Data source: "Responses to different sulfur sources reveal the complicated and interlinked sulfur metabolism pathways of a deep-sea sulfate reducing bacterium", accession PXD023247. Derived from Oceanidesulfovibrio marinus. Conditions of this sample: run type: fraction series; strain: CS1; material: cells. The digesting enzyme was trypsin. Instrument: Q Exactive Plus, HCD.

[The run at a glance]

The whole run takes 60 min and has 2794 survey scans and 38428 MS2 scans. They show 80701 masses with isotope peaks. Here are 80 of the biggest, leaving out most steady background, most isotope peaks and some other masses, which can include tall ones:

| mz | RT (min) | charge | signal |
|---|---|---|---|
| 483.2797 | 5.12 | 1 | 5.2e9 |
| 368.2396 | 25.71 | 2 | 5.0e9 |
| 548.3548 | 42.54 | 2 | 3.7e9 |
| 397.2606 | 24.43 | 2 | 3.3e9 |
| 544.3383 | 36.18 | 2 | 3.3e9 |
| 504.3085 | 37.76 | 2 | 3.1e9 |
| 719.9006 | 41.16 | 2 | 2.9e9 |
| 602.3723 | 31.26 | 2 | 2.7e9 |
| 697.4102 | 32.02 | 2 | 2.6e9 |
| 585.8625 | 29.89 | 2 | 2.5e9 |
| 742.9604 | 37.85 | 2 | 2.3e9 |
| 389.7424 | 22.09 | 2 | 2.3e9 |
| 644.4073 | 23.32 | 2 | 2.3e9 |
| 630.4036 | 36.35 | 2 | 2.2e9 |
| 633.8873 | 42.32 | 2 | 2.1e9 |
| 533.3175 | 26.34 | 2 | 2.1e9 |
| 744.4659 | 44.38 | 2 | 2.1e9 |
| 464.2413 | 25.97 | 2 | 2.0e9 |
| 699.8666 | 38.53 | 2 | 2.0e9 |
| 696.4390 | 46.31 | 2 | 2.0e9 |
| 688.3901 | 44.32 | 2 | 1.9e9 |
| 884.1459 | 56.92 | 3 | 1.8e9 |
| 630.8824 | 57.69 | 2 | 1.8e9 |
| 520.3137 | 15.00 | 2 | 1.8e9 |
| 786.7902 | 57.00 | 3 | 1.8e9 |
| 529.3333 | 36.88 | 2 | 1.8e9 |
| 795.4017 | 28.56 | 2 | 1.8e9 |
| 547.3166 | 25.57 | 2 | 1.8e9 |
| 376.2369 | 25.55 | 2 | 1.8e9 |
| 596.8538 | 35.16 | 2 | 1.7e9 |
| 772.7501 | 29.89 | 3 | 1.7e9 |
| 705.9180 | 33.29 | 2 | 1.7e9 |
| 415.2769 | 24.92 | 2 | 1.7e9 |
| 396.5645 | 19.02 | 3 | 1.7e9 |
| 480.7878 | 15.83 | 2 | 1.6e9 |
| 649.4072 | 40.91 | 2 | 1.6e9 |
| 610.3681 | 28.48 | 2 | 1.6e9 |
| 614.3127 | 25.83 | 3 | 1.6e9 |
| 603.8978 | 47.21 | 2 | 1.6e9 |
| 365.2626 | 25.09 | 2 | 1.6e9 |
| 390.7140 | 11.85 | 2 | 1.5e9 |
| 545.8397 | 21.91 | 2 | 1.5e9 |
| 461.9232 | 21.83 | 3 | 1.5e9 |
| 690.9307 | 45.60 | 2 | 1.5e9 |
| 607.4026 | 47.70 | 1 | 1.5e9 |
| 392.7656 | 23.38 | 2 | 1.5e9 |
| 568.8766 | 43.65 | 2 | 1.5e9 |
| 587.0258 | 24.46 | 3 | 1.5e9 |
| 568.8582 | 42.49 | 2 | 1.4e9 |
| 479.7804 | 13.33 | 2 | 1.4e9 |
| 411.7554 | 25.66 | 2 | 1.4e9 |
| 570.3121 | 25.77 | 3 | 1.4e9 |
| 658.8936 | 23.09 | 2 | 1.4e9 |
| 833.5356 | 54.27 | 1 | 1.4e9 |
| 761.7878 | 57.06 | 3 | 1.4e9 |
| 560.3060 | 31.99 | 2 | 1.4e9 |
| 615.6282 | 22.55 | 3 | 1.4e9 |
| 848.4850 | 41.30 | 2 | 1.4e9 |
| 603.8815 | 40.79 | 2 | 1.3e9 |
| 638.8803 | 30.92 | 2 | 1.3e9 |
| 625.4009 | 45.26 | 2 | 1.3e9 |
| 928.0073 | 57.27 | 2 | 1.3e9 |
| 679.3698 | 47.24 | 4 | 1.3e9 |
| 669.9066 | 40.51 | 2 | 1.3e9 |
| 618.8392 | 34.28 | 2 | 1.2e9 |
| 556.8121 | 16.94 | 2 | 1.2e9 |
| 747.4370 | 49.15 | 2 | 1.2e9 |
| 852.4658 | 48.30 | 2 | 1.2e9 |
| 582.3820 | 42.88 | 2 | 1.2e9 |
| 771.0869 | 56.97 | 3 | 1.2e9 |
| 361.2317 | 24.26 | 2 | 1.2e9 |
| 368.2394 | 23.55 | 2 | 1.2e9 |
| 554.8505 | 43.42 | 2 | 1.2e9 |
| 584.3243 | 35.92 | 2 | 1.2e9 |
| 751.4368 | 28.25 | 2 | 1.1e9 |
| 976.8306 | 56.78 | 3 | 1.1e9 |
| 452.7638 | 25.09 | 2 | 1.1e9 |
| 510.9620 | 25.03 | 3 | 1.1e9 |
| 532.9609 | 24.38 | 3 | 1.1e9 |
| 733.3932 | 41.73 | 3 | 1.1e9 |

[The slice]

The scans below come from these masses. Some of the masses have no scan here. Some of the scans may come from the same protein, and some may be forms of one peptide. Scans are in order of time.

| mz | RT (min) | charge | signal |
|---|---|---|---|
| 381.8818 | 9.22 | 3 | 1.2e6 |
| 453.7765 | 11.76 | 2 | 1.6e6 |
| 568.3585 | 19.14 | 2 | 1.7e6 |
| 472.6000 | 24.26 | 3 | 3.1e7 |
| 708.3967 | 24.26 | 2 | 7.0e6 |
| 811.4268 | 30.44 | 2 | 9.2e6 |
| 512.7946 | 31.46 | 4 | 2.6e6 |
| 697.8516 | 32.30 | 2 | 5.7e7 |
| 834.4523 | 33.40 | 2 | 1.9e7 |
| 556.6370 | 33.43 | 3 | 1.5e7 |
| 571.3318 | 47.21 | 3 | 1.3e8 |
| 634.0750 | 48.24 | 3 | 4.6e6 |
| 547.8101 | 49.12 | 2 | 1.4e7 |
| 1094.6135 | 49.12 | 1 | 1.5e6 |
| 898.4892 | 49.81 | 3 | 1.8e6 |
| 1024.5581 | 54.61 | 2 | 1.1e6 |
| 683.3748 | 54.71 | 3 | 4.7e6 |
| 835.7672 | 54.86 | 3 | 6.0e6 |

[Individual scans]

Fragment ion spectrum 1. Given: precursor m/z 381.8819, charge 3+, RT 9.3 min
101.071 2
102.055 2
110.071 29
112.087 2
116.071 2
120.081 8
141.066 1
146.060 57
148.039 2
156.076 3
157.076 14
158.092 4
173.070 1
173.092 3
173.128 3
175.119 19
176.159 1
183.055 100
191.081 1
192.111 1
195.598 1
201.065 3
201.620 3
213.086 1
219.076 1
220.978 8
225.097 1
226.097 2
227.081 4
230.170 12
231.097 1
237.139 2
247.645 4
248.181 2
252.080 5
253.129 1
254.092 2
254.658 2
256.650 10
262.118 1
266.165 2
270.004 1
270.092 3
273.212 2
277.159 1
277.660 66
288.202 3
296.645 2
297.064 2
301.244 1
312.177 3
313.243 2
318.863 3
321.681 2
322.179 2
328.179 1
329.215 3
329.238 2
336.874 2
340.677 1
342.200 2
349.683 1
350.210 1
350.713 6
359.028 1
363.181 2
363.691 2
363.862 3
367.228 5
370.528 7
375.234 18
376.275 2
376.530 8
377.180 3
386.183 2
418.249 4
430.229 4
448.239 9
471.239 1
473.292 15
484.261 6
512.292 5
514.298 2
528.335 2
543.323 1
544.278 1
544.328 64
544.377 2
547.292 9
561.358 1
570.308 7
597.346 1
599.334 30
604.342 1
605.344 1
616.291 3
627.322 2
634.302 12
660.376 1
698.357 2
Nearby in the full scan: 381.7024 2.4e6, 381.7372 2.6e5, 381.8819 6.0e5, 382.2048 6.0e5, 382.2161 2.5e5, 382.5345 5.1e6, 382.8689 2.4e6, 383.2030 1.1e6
Peak labels:
ion	m/z
y1+	175.119
y2+	312.177
y3++	192.111
y4+	484.261
y5+	597.346
b2+	418.249
b3+	547.292
b4+	660.376
y1-NH3+	158.092
imm. E	102.055
imm. H	110.071
imm. R-NH3	112.087
whole tag	230.170
Match: (+229.16)-STELTAHR (90%)
Source protein: ABC transporter substrate-binding protein (E8L03_00480, A0ABX6NA68)

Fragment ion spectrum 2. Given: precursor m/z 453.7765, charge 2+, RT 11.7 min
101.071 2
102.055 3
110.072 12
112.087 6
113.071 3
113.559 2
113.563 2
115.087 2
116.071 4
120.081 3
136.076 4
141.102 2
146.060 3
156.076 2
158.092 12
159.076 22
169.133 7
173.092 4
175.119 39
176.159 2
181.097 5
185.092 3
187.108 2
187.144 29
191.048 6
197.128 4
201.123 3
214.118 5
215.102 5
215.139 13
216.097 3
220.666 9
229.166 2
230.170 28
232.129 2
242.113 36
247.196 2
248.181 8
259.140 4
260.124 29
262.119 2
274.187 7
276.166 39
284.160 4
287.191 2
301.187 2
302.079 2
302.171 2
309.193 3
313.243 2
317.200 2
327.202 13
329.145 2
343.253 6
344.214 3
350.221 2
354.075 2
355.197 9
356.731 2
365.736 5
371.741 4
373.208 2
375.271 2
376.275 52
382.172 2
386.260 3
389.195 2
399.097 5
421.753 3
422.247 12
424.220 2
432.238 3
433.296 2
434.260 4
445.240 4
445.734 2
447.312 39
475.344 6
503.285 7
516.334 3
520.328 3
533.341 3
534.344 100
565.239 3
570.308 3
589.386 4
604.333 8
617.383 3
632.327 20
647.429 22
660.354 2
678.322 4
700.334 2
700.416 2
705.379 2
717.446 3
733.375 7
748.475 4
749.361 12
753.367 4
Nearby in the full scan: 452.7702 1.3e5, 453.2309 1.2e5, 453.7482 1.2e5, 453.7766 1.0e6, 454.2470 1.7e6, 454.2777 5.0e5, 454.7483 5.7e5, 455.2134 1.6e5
Peak labels:
ion	m/z
y1+	376.275
y2+	447.312
y3+	534.344
y4+	647.429
y5+	748.475
b2+	159.076
b3+	260.124
b4+	373.208
y3-H2O+	516.334
y5-H2O++	365.736
b3-H2O+	242.113
b4-H2O+	355.197
a3+	232.129
int(AT)	173.092
int(TL-CO)	187.144
int(TL-H2O)	197.128
int(LS)	201.123
int(TL)	215.139
int(TLS-H2O)	284.160
int(TLS)	302.171
whole tag	230.170
Match: SATLSAK(+229.16) (95%)
Source protein: Serine/threonine protein kinase (E8L03_11370, A0ABX6NGU4)

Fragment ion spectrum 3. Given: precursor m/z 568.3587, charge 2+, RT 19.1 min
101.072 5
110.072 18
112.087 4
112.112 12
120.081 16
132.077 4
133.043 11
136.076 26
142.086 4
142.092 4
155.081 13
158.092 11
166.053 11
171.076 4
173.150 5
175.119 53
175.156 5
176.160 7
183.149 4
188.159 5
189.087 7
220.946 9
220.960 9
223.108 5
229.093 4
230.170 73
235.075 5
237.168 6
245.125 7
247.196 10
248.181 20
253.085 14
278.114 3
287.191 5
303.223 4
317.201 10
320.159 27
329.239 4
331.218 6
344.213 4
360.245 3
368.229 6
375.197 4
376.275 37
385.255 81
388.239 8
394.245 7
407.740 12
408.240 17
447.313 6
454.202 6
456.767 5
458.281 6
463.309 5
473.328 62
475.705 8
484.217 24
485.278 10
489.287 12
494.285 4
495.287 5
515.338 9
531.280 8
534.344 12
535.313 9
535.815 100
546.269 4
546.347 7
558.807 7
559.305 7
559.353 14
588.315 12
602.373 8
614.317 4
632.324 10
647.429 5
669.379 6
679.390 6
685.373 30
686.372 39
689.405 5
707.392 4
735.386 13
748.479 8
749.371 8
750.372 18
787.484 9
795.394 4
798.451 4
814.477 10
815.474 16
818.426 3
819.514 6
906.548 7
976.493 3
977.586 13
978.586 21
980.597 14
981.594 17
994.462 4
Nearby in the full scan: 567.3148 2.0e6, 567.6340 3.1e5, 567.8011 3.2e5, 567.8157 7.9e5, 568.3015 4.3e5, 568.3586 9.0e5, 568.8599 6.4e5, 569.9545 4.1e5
Compared with scan 2, the neutral mass is about 229.16 Da heavier. Shared peaks include scan 2's y1+, y2+, y3+, y4+ and y5+. Shifted by that mass: scan 2's b2+ to 388.239, b3+ to 489.287, b4+ to 602.373.
Peak labels:
ion	m/z
y1+	376.275
y2+	447.313
y3+	534.344
y4+	647.429
y5+	748.479
y6+	819.514
b1+	317.201
b2+	388.239
b3+	489.287
b4+	602.373
b5+	689.405
a2+	360.245
prec-H2O++	559.353
whole tag	230.170
Match: (+229.16)-SATLSAK(+229.16) (90%)
Source protein: Serine/threonine protein kinase (E8L03_11370, A0ABX6NGU4)

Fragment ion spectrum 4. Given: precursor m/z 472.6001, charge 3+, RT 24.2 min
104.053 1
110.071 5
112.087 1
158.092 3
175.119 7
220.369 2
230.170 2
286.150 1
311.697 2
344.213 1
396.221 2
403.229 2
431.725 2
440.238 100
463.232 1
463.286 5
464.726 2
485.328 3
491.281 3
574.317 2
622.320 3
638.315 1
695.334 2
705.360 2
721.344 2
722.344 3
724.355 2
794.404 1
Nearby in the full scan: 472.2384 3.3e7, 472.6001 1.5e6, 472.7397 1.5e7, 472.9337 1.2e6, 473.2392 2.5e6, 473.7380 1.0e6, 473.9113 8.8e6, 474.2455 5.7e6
Peak labels:
ion	m/z
y1+	175.119
y5+	695.334
y6+	794.404
b3+	485.328
b4++	311.697
y1-NH3+	158.092
imm. H	110.071
imm. R-NH3	112.087
whole tag	230.170
Match: (+229.16)-ALAHVEEVYR (90%)
Source protein: Phosphomannomutase (E8L03_12980, A0ABX6NGN1)

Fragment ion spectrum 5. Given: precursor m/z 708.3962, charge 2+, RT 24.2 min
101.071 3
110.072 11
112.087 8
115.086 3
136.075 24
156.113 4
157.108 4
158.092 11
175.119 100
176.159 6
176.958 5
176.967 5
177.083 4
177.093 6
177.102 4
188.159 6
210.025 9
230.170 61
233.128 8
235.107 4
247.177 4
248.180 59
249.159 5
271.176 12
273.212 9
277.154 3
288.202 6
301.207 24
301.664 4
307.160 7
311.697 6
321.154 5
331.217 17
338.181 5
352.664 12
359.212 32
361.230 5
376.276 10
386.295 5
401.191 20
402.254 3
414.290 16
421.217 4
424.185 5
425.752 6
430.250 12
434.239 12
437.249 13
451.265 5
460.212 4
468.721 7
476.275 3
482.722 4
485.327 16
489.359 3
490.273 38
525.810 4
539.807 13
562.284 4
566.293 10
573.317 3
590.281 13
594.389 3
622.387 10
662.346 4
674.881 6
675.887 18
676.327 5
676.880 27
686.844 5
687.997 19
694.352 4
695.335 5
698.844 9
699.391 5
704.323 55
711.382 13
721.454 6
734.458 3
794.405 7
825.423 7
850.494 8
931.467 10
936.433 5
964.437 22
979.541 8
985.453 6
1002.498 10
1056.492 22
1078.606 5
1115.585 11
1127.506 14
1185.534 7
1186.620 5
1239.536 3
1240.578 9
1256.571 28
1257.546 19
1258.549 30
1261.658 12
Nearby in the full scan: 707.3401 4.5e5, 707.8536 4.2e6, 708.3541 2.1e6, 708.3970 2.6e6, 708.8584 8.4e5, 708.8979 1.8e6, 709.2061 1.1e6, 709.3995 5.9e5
The same neutral mass as scan 4, in a different charge state and at about the same time. Shared peaks include scan 4's b3+, y1+, y5+ and y6+.
Peak labels:
ion	m/z
y1+	175.119
y2+	338.181
y3+	437.249
y4+	566.293
y5+	695.335
y6+	794.405
y7+	931.467
y8+	1002.498
y9+	1115.585
b1+	301.207
b2+	414.290
b3+	485.327
b4+	622.387
b5+	721.454
b5++	361.230
b6+	850.494
b6++	425.752
b7+	979.541
b7++	490.273
b8+	1078.606
b8++	539.807
y1-H2O+	157.108
y1-NH3+	158.092
y2-NH3+	321.154
a1+	273.212
a2+	386.295
a4+	594.389
prec-H2O++	699.391
imm. H	110.072
imm. R-NH3	112.087
imm. Y	136.075
whole tag	230.170
Match: (+229.16)-ALAHVEEVYR (99%)
Source protein: Phosphomannomutase (E8L03_12980, A0ABX6NGN1)

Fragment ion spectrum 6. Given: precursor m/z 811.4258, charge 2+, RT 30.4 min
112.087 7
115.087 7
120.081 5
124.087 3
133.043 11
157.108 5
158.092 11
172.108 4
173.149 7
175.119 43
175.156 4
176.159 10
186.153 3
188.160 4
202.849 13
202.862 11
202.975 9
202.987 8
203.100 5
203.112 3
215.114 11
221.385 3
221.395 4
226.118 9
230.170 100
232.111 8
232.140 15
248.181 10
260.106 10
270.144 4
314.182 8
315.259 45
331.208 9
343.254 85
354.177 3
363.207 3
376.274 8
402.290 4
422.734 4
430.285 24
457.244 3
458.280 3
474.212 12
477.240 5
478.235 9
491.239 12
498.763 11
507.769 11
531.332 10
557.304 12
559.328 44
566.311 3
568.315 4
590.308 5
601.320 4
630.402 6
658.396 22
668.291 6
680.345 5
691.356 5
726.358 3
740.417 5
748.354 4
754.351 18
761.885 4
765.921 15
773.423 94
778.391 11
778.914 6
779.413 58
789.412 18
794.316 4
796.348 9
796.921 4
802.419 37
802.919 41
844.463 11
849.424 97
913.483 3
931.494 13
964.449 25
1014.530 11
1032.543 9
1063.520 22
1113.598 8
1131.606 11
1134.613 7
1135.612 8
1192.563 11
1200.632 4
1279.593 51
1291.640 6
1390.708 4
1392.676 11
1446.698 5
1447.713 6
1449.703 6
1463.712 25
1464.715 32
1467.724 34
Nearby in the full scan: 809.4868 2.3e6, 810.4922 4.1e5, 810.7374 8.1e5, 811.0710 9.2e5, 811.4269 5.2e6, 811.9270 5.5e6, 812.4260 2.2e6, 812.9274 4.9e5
Peak labels:
ion	m/z
y1+	175.119
y2+	232.140
y3+	331.208
y4+	491.239
y5+	590.308
y6+	691.356
y7+	778.391
y8+	849.424
y9+	964.449
y10+	1063.520
y11+	1192.563
y12+	1279.593
b1+	343.254
b2+	430.285
b3+	559.328
b4+	658.396
b5+	773.423
b6+	844.463
b7+	931.494
b8+	1032.543
b9+	1131.606
b10+	1291.640
b11+	1390.708
y1-H2O+	157.108
y1-NH3+	158.092
y2-NH3+	215.114
y3-NH3+	314.182
y4-NH3+	474.212
b7-H2O+	913.483
b8-H2O+	1014.530
b9-H2O+	1113.598
a1+	315.259
a2+	402.290
a3+	531.332
a4+	630.402
prec-H2O++	802.419
int(VC(+57.02)-CO)	232.111
int(VC(+57.02))	260.106
imm. R-NH3	112.087
imm. C(cam)	133.043
whole tag	230.170
prec-H2O++ M+1	802.919
Match: (+229.16)-LSEVDASTVC(+57.02)VGR (99%)
Source protein: Phosphomannomutase (E8L03_12980, A0ABX6NGN1)

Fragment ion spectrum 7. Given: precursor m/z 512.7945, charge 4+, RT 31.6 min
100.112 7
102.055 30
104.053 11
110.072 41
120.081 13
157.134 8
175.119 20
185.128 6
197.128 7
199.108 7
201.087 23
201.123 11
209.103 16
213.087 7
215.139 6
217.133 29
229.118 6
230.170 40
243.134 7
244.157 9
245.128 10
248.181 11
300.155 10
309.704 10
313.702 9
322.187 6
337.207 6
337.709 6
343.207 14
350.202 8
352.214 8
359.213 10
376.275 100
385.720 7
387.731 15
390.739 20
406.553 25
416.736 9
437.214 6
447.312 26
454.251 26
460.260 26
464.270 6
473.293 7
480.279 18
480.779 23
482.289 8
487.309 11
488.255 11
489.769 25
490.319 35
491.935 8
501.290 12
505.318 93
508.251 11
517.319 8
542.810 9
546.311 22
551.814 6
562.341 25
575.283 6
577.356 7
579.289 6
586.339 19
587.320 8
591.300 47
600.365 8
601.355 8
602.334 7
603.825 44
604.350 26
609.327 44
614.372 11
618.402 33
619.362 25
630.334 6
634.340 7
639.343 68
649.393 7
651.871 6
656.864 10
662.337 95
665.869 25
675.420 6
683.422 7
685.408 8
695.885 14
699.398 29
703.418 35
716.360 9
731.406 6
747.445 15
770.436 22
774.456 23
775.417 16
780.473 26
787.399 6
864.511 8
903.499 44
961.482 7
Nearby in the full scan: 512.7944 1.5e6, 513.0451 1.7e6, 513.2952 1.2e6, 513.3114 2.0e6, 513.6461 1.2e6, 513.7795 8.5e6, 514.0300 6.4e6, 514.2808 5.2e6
Peak labels: -
Match: none found
Some peaks fit a peptide that may have been co-isolated: (+229.16)-ETMALADLAHAHDAK(+229.16), 4+, precursor 513.78. Ions: y1+ 376.275, y2+ 447.312, b2+ 460.260, y3+ 562.341, b3+ 591.300, b4+ 662.337, y4+ 699.398, y5+ 770.436, b5+ 775.417, b7+ 961.482

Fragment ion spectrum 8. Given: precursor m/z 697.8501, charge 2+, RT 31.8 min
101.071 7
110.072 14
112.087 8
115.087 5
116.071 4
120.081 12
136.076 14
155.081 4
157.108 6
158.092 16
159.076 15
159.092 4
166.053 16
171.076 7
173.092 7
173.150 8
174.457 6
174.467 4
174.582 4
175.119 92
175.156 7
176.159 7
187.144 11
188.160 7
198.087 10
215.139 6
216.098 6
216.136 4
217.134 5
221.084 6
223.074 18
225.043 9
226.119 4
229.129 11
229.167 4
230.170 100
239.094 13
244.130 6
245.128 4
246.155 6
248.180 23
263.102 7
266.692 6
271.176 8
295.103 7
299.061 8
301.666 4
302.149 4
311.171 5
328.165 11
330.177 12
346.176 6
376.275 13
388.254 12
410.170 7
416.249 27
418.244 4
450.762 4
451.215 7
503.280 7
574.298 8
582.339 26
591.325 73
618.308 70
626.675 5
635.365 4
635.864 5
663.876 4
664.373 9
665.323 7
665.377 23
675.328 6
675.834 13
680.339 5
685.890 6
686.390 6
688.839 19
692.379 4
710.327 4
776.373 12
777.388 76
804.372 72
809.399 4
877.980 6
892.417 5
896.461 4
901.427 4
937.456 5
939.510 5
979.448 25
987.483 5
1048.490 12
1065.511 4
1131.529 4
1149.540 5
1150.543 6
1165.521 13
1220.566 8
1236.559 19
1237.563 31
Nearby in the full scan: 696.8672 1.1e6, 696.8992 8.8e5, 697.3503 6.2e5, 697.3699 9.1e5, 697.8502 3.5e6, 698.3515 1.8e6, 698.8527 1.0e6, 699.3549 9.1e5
Peak labels:
ion	m/z
y1+	175.119
y2+	246.155
y5+	591.325
y7+	777.388
y8+	892.417
y9+	979.448
b1+	416.249
b2+	503.280
b3+	618.308
b4+	675.328
b5+	804.372
b6+	901.427
b7+	1048.490
b8+	1149.540
b9+	1220.566
y1-H2O+	157.108
y1-NH3+	158.092
y2-NH3+	229.129
y3-NH3+	330.177
y5-NH3+	574.298
b8-H2O+	1131.529
a1+	388.254
a5+	776.373
prec-H2O++	688.839
int(TA-H2O)	155.081
int(TA)	173.092
int(PF-CO)	217.134
int(PF)	245.128
int(PFT-H2O)	328.165
int(PFT)	346.176
imm. R-NH3	112.087
imm. F	120.081
imm. W	159.092
whole tag	230.170
b8+ M+1	1150.543
Match: (+229.16)-WSDGEPFTAR (99%)
Source protein: ABC transporter substrate-binding protein (E8L03_00480, A0ABX6NA68)

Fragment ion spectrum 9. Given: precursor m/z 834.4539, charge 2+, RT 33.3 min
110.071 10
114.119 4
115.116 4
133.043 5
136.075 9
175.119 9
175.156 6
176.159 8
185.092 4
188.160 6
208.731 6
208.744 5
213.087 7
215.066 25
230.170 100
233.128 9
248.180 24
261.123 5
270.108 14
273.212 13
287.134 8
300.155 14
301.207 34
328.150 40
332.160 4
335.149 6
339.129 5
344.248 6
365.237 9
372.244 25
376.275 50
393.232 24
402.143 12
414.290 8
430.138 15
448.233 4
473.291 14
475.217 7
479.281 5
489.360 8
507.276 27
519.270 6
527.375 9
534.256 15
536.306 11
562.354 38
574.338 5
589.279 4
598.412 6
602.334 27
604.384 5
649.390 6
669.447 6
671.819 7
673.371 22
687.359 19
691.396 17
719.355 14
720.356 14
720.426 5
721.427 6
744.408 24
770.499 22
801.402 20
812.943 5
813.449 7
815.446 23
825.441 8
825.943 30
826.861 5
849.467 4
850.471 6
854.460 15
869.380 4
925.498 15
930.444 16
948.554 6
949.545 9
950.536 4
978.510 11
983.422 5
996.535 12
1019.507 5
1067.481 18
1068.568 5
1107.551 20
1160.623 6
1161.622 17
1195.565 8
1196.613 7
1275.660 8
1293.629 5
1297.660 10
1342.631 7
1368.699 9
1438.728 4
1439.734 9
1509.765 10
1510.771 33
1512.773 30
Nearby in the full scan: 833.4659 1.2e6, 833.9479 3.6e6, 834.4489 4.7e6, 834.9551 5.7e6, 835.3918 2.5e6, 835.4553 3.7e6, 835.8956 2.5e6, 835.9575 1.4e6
Peak labels:
ion	m/z
y1+	376.275
y2+	536.306
y3+	649.390
y4+	720.426
y5+	849.467
y8+	1160.623
b1+	393.232
b2+	507.276
b4+	719.355
b5-NH3+	801.402
b6-NH3+	930.444
a1+	365.237
a2+	479.281
imm. C(cam)	133.043
imm. Y	136.075
whole tag	230.170
b4+ M+1	720.356
y4+ M+1	721.427
y5+ M+1	850.471
y8+ M+1	1161.622
Match: (+229.16)-YNPDVEALC(+57.02)K(+229.16) via the M+1 peak (99%)
Source protein: ABC transporter substrate-binding protein (E8L03_00480, A0ABX6NA68)

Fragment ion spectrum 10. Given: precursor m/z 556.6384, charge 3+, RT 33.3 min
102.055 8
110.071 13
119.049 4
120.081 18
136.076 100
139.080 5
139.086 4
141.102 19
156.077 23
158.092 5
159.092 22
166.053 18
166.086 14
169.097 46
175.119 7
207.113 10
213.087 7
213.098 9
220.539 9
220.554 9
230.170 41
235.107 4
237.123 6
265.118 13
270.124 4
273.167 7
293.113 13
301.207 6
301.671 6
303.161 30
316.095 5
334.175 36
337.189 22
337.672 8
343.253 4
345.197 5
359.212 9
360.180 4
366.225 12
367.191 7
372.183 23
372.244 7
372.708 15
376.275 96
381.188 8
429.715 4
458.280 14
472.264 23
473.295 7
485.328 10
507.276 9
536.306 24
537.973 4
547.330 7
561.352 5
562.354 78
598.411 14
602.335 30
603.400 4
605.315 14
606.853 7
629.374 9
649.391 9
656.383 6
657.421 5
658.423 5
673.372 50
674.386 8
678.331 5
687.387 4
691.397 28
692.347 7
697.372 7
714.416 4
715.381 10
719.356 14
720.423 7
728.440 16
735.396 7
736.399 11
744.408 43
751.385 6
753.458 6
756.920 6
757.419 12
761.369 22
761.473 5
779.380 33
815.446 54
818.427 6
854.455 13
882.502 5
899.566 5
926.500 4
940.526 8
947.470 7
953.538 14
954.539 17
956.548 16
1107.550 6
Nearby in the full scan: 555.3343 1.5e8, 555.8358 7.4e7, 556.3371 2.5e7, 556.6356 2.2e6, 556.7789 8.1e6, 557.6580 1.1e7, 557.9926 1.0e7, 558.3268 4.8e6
Peak labels:
ion	m/z
y1+	376.275
y2+	536.306
y3+	649.391
y4+	720.423
b2+	507.276
b4+	719.356
b5+	818.427
b6+	947.470
imm. E	102.055
imm. Y	136.076
whole tag	230.170
Match: (+229.16)-YNPDVEALC(+57.02)K(+229.16) via the M+1 peak (80%)
Source protein: ABC transporter substrate-binding protein (E8L03_00480, A0ABX6NA68), if the peptide is right

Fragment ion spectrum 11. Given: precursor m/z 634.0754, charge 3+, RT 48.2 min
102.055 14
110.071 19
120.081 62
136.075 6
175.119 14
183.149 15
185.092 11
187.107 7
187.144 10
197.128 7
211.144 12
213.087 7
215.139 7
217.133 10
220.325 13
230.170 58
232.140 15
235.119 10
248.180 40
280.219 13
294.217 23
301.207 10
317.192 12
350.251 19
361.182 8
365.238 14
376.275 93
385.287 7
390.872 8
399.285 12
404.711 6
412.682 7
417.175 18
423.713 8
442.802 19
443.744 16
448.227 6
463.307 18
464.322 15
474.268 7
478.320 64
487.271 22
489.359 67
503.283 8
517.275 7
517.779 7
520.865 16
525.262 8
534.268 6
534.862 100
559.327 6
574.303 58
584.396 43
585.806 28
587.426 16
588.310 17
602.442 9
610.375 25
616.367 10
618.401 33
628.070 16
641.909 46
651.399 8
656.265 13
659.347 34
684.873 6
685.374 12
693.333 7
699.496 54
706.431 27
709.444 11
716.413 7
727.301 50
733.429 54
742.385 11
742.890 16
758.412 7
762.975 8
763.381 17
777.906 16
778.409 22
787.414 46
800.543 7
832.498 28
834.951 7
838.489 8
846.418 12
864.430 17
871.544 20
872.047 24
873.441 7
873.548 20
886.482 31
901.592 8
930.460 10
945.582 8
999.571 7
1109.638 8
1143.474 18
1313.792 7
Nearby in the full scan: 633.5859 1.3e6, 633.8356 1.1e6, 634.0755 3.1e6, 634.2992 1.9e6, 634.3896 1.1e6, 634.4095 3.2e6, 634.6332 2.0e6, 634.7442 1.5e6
Peak labels:
ion	m/z
y1+	376.275
y2+	489.359
y3+	618.401
y4+	733.429
y5+	832.498
y6+	945.582
y10+	1313.792
b1+	587.426
b1++	294.217
b3++	399.285
b4++	442.802
b5++	478.320
b6++	534.862
b7++	584.396
b8++	641.909
b9++	706.431
b10++	762.975
prec-H2O+++	628.070
imm. E	102.055
whole tag	230.170
Match: (+229.16)-K(+229.16)PLSALVDELK(+229.16) (99%)
Source protein: Phosphomannomutase (E8L03_12980, A0ABX6NGN1)
Probable co-eluting peptide: (+229.16)-TIDGGNVLTTPILK(+229.16), 3+, precursor 634.06. Ions: b3+ 559.327, y3+ 602.442, y4+ 699.496, b6+ 787.414, y5+ 800.543, b7+ 886.482, y6+ 901.592, b8+ 999.571

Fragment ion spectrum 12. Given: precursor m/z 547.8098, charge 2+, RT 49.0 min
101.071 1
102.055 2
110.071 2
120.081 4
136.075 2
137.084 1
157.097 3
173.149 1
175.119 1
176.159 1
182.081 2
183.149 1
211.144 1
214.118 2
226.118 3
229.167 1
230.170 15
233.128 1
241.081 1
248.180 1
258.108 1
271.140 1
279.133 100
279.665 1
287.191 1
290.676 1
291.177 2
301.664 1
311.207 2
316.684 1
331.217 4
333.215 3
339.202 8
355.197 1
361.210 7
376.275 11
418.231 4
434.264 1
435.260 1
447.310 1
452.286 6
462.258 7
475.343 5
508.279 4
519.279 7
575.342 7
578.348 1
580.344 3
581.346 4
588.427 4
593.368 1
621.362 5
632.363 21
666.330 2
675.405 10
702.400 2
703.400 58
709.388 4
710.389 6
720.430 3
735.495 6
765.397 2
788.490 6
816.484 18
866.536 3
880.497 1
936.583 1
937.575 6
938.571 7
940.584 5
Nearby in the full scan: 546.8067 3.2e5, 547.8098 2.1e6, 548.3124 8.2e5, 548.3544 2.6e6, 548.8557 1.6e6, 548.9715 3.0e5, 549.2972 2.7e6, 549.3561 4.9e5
Peak labels:
ion	m/z
y1+	182.081
y2+	279.133
b1+	331.217
b2+	462.258
b3+	575.342
b4+	632.363
b5+	703.400
b6+	816.484
a2+	434.264
a5+	675.405
a6+	788.490
int(LP-CO)	183.149
int(LP)	211.144
int(GALP)	339.202
imm. Y	136.075
whole tag	230.170
Match: (+229.16)-TMIGALPY (99%)
Source protein: Serine/threonine protein kinase (E8L03_11370, A0ABX6NGU4)

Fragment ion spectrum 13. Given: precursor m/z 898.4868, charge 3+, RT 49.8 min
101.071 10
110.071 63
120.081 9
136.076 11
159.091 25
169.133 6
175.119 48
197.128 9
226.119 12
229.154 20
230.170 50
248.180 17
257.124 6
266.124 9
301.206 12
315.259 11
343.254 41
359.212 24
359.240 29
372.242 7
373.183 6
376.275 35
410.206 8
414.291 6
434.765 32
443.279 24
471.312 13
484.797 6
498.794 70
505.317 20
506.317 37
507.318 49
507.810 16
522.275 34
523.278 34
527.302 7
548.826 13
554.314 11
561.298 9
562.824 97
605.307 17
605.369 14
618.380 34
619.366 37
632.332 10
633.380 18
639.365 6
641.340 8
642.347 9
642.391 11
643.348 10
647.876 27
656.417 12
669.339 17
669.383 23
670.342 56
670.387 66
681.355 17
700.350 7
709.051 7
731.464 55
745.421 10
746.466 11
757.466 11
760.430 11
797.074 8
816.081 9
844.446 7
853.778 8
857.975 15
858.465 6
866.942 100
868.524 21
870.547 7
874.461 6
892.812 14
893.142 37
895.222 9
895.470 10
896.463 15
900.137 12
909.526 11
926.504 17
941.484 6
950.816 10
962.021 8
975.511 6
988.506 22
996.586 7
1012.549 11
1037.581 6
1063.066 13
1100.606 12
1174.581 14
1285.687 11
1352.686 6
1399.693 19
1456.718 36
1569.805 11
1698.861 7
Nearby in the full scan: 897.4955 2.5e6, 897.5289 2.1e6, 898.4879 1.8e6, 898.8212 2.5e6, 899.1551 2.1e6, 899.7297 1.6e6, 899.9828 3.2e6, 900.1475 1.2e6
Peak labels:
ion	m/z
y1+	175.119
y3+	359.240
y5+	561.298
y6+	632.332
y7+	745.421
y8+	874.461
y9+	988.506
y10+	1174.581
y12+	1399.693
y12++	700.350
y13+	1456.718
y14+	1569.805
b1+	301.206
b2+	372.242
b3+	471.312
b4+	618.380
b5+	731.464
b6+	868.524
b6++	434.765
b7+	996.586
b7++	498.794
b8++	562.824
b9++	619.366
b10++	647.876
b12++	760.430
b8-NH3++	554.314
b10-NH3++	639.365
prec-NH3+++	892.812
imm. Q	101.071
imm. H	110.071
imm. F	120.081
imm. W	159.091
whole tag	230.170
prec-NH3+++ M+1	893.142
Match: (+229.16)-AAVFIHQQLGPQWNELASDALR (99%)
Source protein: Polysaccharide biosynthesis enzyme WcbI domain-containing protein (DQK91_13540, A0A6P1ZF98)

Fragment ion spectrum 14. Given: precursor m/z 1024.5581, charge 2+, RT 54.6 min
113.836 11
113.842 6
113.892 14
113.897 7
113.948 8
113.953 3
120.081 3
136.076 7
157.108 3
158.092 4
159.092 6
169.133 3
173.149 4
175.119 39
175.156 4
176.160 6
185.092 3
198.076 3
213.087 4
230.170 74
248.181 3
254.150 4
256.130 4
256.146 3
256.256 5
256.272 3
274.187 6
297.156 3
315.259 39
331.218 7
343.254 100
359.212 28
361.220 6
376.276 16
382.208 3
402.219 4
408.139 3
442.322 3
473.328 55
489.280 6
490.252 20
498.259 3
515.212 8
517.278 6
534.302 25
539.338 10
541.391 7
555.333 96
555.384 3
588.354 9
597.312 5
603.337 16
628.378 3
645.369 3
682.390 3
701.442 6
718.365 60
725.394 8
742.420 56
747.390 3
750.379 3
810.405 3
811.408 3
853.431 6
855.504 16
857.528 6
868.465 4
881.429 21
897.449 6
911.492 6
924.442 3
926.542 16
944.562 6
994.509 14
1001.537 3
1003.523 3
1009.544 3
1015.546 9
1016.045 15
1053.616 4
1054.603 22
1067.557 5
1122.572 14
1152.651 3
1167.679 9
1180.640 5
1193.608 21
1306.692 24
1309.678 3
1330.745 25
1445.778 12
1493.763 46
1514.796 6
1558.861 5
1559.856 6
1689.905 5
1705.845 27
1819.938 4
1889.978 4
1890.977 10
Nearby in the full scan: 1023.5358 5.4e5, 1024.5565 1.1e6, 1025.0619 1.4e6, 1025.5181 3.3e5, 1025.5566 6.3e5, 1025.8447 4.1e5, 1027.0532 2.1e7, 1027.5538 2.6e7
Peak labels:
ion	m/z
y1+	175.119
y2+	274.187
y3+	361.220
y4+	489.280
y6+	645.369
y7+	742.420
y8+	855.504
y9+	926.542
y10+	1054.603
y11+	1167.679
y12+	1330.745
y13+	1445.778
y14+	1558.861
y15+	1689.905
b1+	359.212
b2+	490.252
b3+	603.337
b4+	718.365
b5+	881.429
b6+	994.509
b7+	1122.572
b8+	1193.608
b9+	1306.692
y1-H2O+	157.108
y1-NH3+	158.092
y7-NH3+	725.394
a1+	331.218
a5+	853.431
prec-H2O++	1015.546
prec-NH3++	1016.045
int(PGV)	254.150
int(PGVQ)	382.208
imm. Y	136.076
whole tag	230.170
y14+ M+1	1559.856
Match: (+229.16)-EMLDYLQALPGVQSVR (99%)
Source protein: Cell division protein FtsX (DQK91_04040, A0A6P1ZL58)

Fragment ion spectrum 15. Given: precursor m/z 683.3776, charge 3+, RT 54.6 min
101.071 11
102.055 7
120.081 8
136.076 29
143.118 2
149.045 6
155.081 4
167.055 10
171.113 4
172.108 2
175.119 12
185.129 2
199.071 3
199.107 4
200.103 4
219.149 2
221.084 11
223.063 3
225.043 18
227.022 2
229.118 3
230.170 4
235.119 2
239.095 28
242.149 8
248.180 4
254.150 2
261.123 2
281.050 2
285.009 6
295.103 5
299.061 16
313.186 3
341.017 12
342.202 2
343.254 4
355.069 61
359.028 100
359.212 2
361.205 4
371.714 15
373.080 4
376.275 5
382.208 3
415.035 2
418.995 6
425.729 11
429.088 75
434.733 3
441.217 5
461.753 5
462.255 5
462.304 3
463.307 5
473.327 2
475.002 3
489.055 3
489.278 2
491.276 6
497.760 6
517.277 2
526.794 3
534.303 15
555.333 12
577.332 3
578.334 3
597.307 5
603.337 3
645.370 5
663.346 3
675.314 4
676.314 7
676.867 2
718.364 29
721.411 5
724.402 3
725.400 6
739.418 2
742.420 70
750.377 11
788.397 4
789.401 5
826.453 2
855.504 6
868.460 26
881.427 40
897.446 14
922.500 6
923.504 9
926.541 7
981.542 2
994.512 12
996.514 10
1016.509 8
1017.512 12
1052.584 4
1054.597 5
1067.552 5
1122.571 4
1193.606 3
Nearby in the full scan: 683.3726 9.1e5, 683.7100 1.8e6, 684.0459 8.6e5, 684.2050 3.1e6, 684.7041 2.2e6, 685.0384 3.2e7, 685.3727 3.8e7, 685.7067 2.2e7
Same neutral mass as scan 14, at another charge and at about the same time. Recurring here: that scan's b8+, y1+, y4+, y6+, y7+, y8+, y9+ and y10+.
Peak labels:
ion	m/z
y1+	175.119
y4+	489.278
y6+	645.370
y7+	742.420
y7++	371.714
y8+	855.504
y9+	926.541
y10+	1054.597
b1+	359.212
b3+	603.337
b4+	718.364
b5+	881.427
b6+	994.512
b7+	1122.571
b8+	1193.606
y3-H2O++	172.108
y7-NH3+	725.400
a2+	462.255
int(PGV)	254.150
int(LQA)	313.186
int(PGVQ)	382.208
imm. Q	101.071
imm. E	102.055
imm. Y	136.076
whole tag	230.170
Match: (+229.16)-EMLDYLQALPGVQSVR (90%)
Source protein: Cell division protein FtsX (DQK91_04040, A0A6P1ZL58)

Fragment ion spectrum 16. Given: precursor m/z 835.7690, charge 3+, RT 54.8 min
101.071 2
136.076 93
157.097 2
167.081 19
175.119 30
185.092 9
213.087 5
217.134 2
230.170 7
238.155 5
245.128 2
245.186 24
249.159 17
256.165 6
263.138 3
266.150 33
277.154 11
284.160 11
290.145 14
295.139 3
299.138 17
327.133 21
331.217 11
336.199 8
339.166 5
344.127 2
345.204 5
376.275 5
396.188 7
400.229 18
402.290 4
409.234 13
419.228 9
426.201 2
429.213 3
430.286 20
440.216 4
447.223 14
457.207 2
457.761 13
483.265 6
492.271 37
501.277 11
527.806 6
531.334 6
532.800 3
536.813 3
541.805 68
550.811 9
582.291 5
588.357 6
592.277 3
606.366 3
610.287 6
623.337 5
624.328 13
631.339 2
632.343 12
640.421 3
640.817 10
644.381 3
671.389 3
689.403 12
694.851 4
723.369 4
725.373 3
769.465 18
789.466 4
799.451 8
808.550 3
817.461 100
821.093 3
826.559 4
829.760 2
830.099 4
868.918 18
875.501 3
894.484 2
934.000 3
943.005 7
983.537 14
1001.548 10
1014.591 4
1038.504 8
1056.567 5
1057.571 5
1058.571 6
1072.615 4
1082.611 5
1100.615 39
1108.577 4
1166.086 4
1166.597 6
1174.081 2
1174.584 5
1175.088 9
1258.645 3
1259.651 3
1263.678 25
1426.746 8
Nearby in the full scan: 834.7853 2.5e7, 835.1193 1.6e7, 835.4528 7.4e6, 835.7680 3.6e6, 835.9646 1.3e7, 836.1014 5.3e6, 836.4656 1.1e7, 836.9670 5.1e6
Peak labels: -
Match: unassigned

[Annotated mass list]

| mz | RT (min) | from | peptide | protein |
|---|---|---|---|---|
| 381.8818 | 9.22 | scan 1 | (+229.16)-STELTAHR | ABC transporter substrate-binding protein (A0ABX6NA68) |
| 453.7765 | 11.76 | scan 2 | SATLSAK(+229.16) | Serine/threonine protein kinase (A0ABX6NGU4) |
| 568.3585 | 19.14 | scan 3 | (+229.16)-SATLSAK(+229.16) | Serine/threonine protein kinase (A0ABX6NGU4) |
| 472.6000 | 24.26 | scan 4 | (+229.16)-ALAHVEEVYR | Phosphomannomutase (A0ABX6NGN1) |
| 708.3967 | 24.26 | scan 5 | (+229.16)-ALAHVEEVYR | Phosphomannomutase (A0ABX6NGN1) |
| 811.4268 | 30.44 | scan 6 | (+229.16)-LSEVDASTVC(+57.02)VGR | Phosphomannomutase (A0ABX6NGN1) |
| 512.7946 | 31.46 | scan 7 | unlabelled | - |
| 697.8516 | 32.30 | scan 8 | (+229.16)-WSDGEPFTAR | ABC transporter substrate-binding protein (A0ABX6NA68) |
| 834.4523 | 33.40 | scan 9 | (+229.16)-YNPDVEALC(+57.02)K(+229.16) via the M+1 peak | ABC transporter substrate-binding protein (A0ABX6NA68) |
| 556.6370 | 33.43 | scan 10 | (+229.16)-YNPDVEALC(+57.02)K(+229.16) via the M+1 peak (uncertain) | ABC transporter substrate-binding protein (A0ABX6NA68), if the peptide is right |
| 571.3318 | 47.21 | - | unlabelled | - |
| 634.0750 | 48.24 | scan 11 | (+229.16)-K(+229.16)PLSALVDELK(+229.16) | Phosphomannomutase (A0ABX6NGN1) |
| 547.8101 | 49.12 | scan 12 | (+229.16)-TMIGALPY | Serine/threonine protein kinase (A0ABX6NGU4) |
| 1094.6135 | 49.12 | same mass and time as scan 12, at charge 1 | (+229.16)-TMIGALPY | Serine/threonine protein kinase (A0ABX6NGU4) |
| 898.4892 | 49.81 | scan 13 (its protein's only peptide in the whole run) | (+229.16)-AAVFIHQQLGPQWNELASDALR | Polysaccharide biosynthesis enzyme WcbI domain-containing protein (A0A6P1ZF98) (rests on one peptide) |
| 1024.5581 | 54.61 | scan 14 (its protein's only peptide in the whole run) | (+229.16)-EMLDYLQALPGVQSVR | Cell division protein FtsX (A0A6P1ZL58) (rests on one peptide) |
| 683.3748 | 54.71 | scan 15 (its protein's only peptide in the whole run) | (+229.16)-EMLDYLQALPGVQSVR | Cell division protein FtsX (A0A6P1ZL58) (rests on one peptide) |
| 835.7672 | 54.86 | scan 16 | unlabelled | - |

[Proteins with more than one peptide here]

- Scans 1, 8 and 9: 3 peptides of ABC transporter substrate-binding protein (E8L03_00480, A0ABX6NA68). These scans cover residues 176-185, 263-272 and 320-327 of its 689 residues. Scan 10 may belong here too.
- Scans 2, 3 and 12: 2 peptides of Serine/threonine protein kinase (E8L03_11370, A0ABX6NGU4). These scans cover residues 58-64 and 182-189 of its 362 residues.
- Scans 4, 5, 6 and 11: 3 peptides of Phosphomannomutase (E8L03_12980, A0ABX6NGN1). These scans cover residues 30-42, 350-360 and 379-388 of its 450 residues.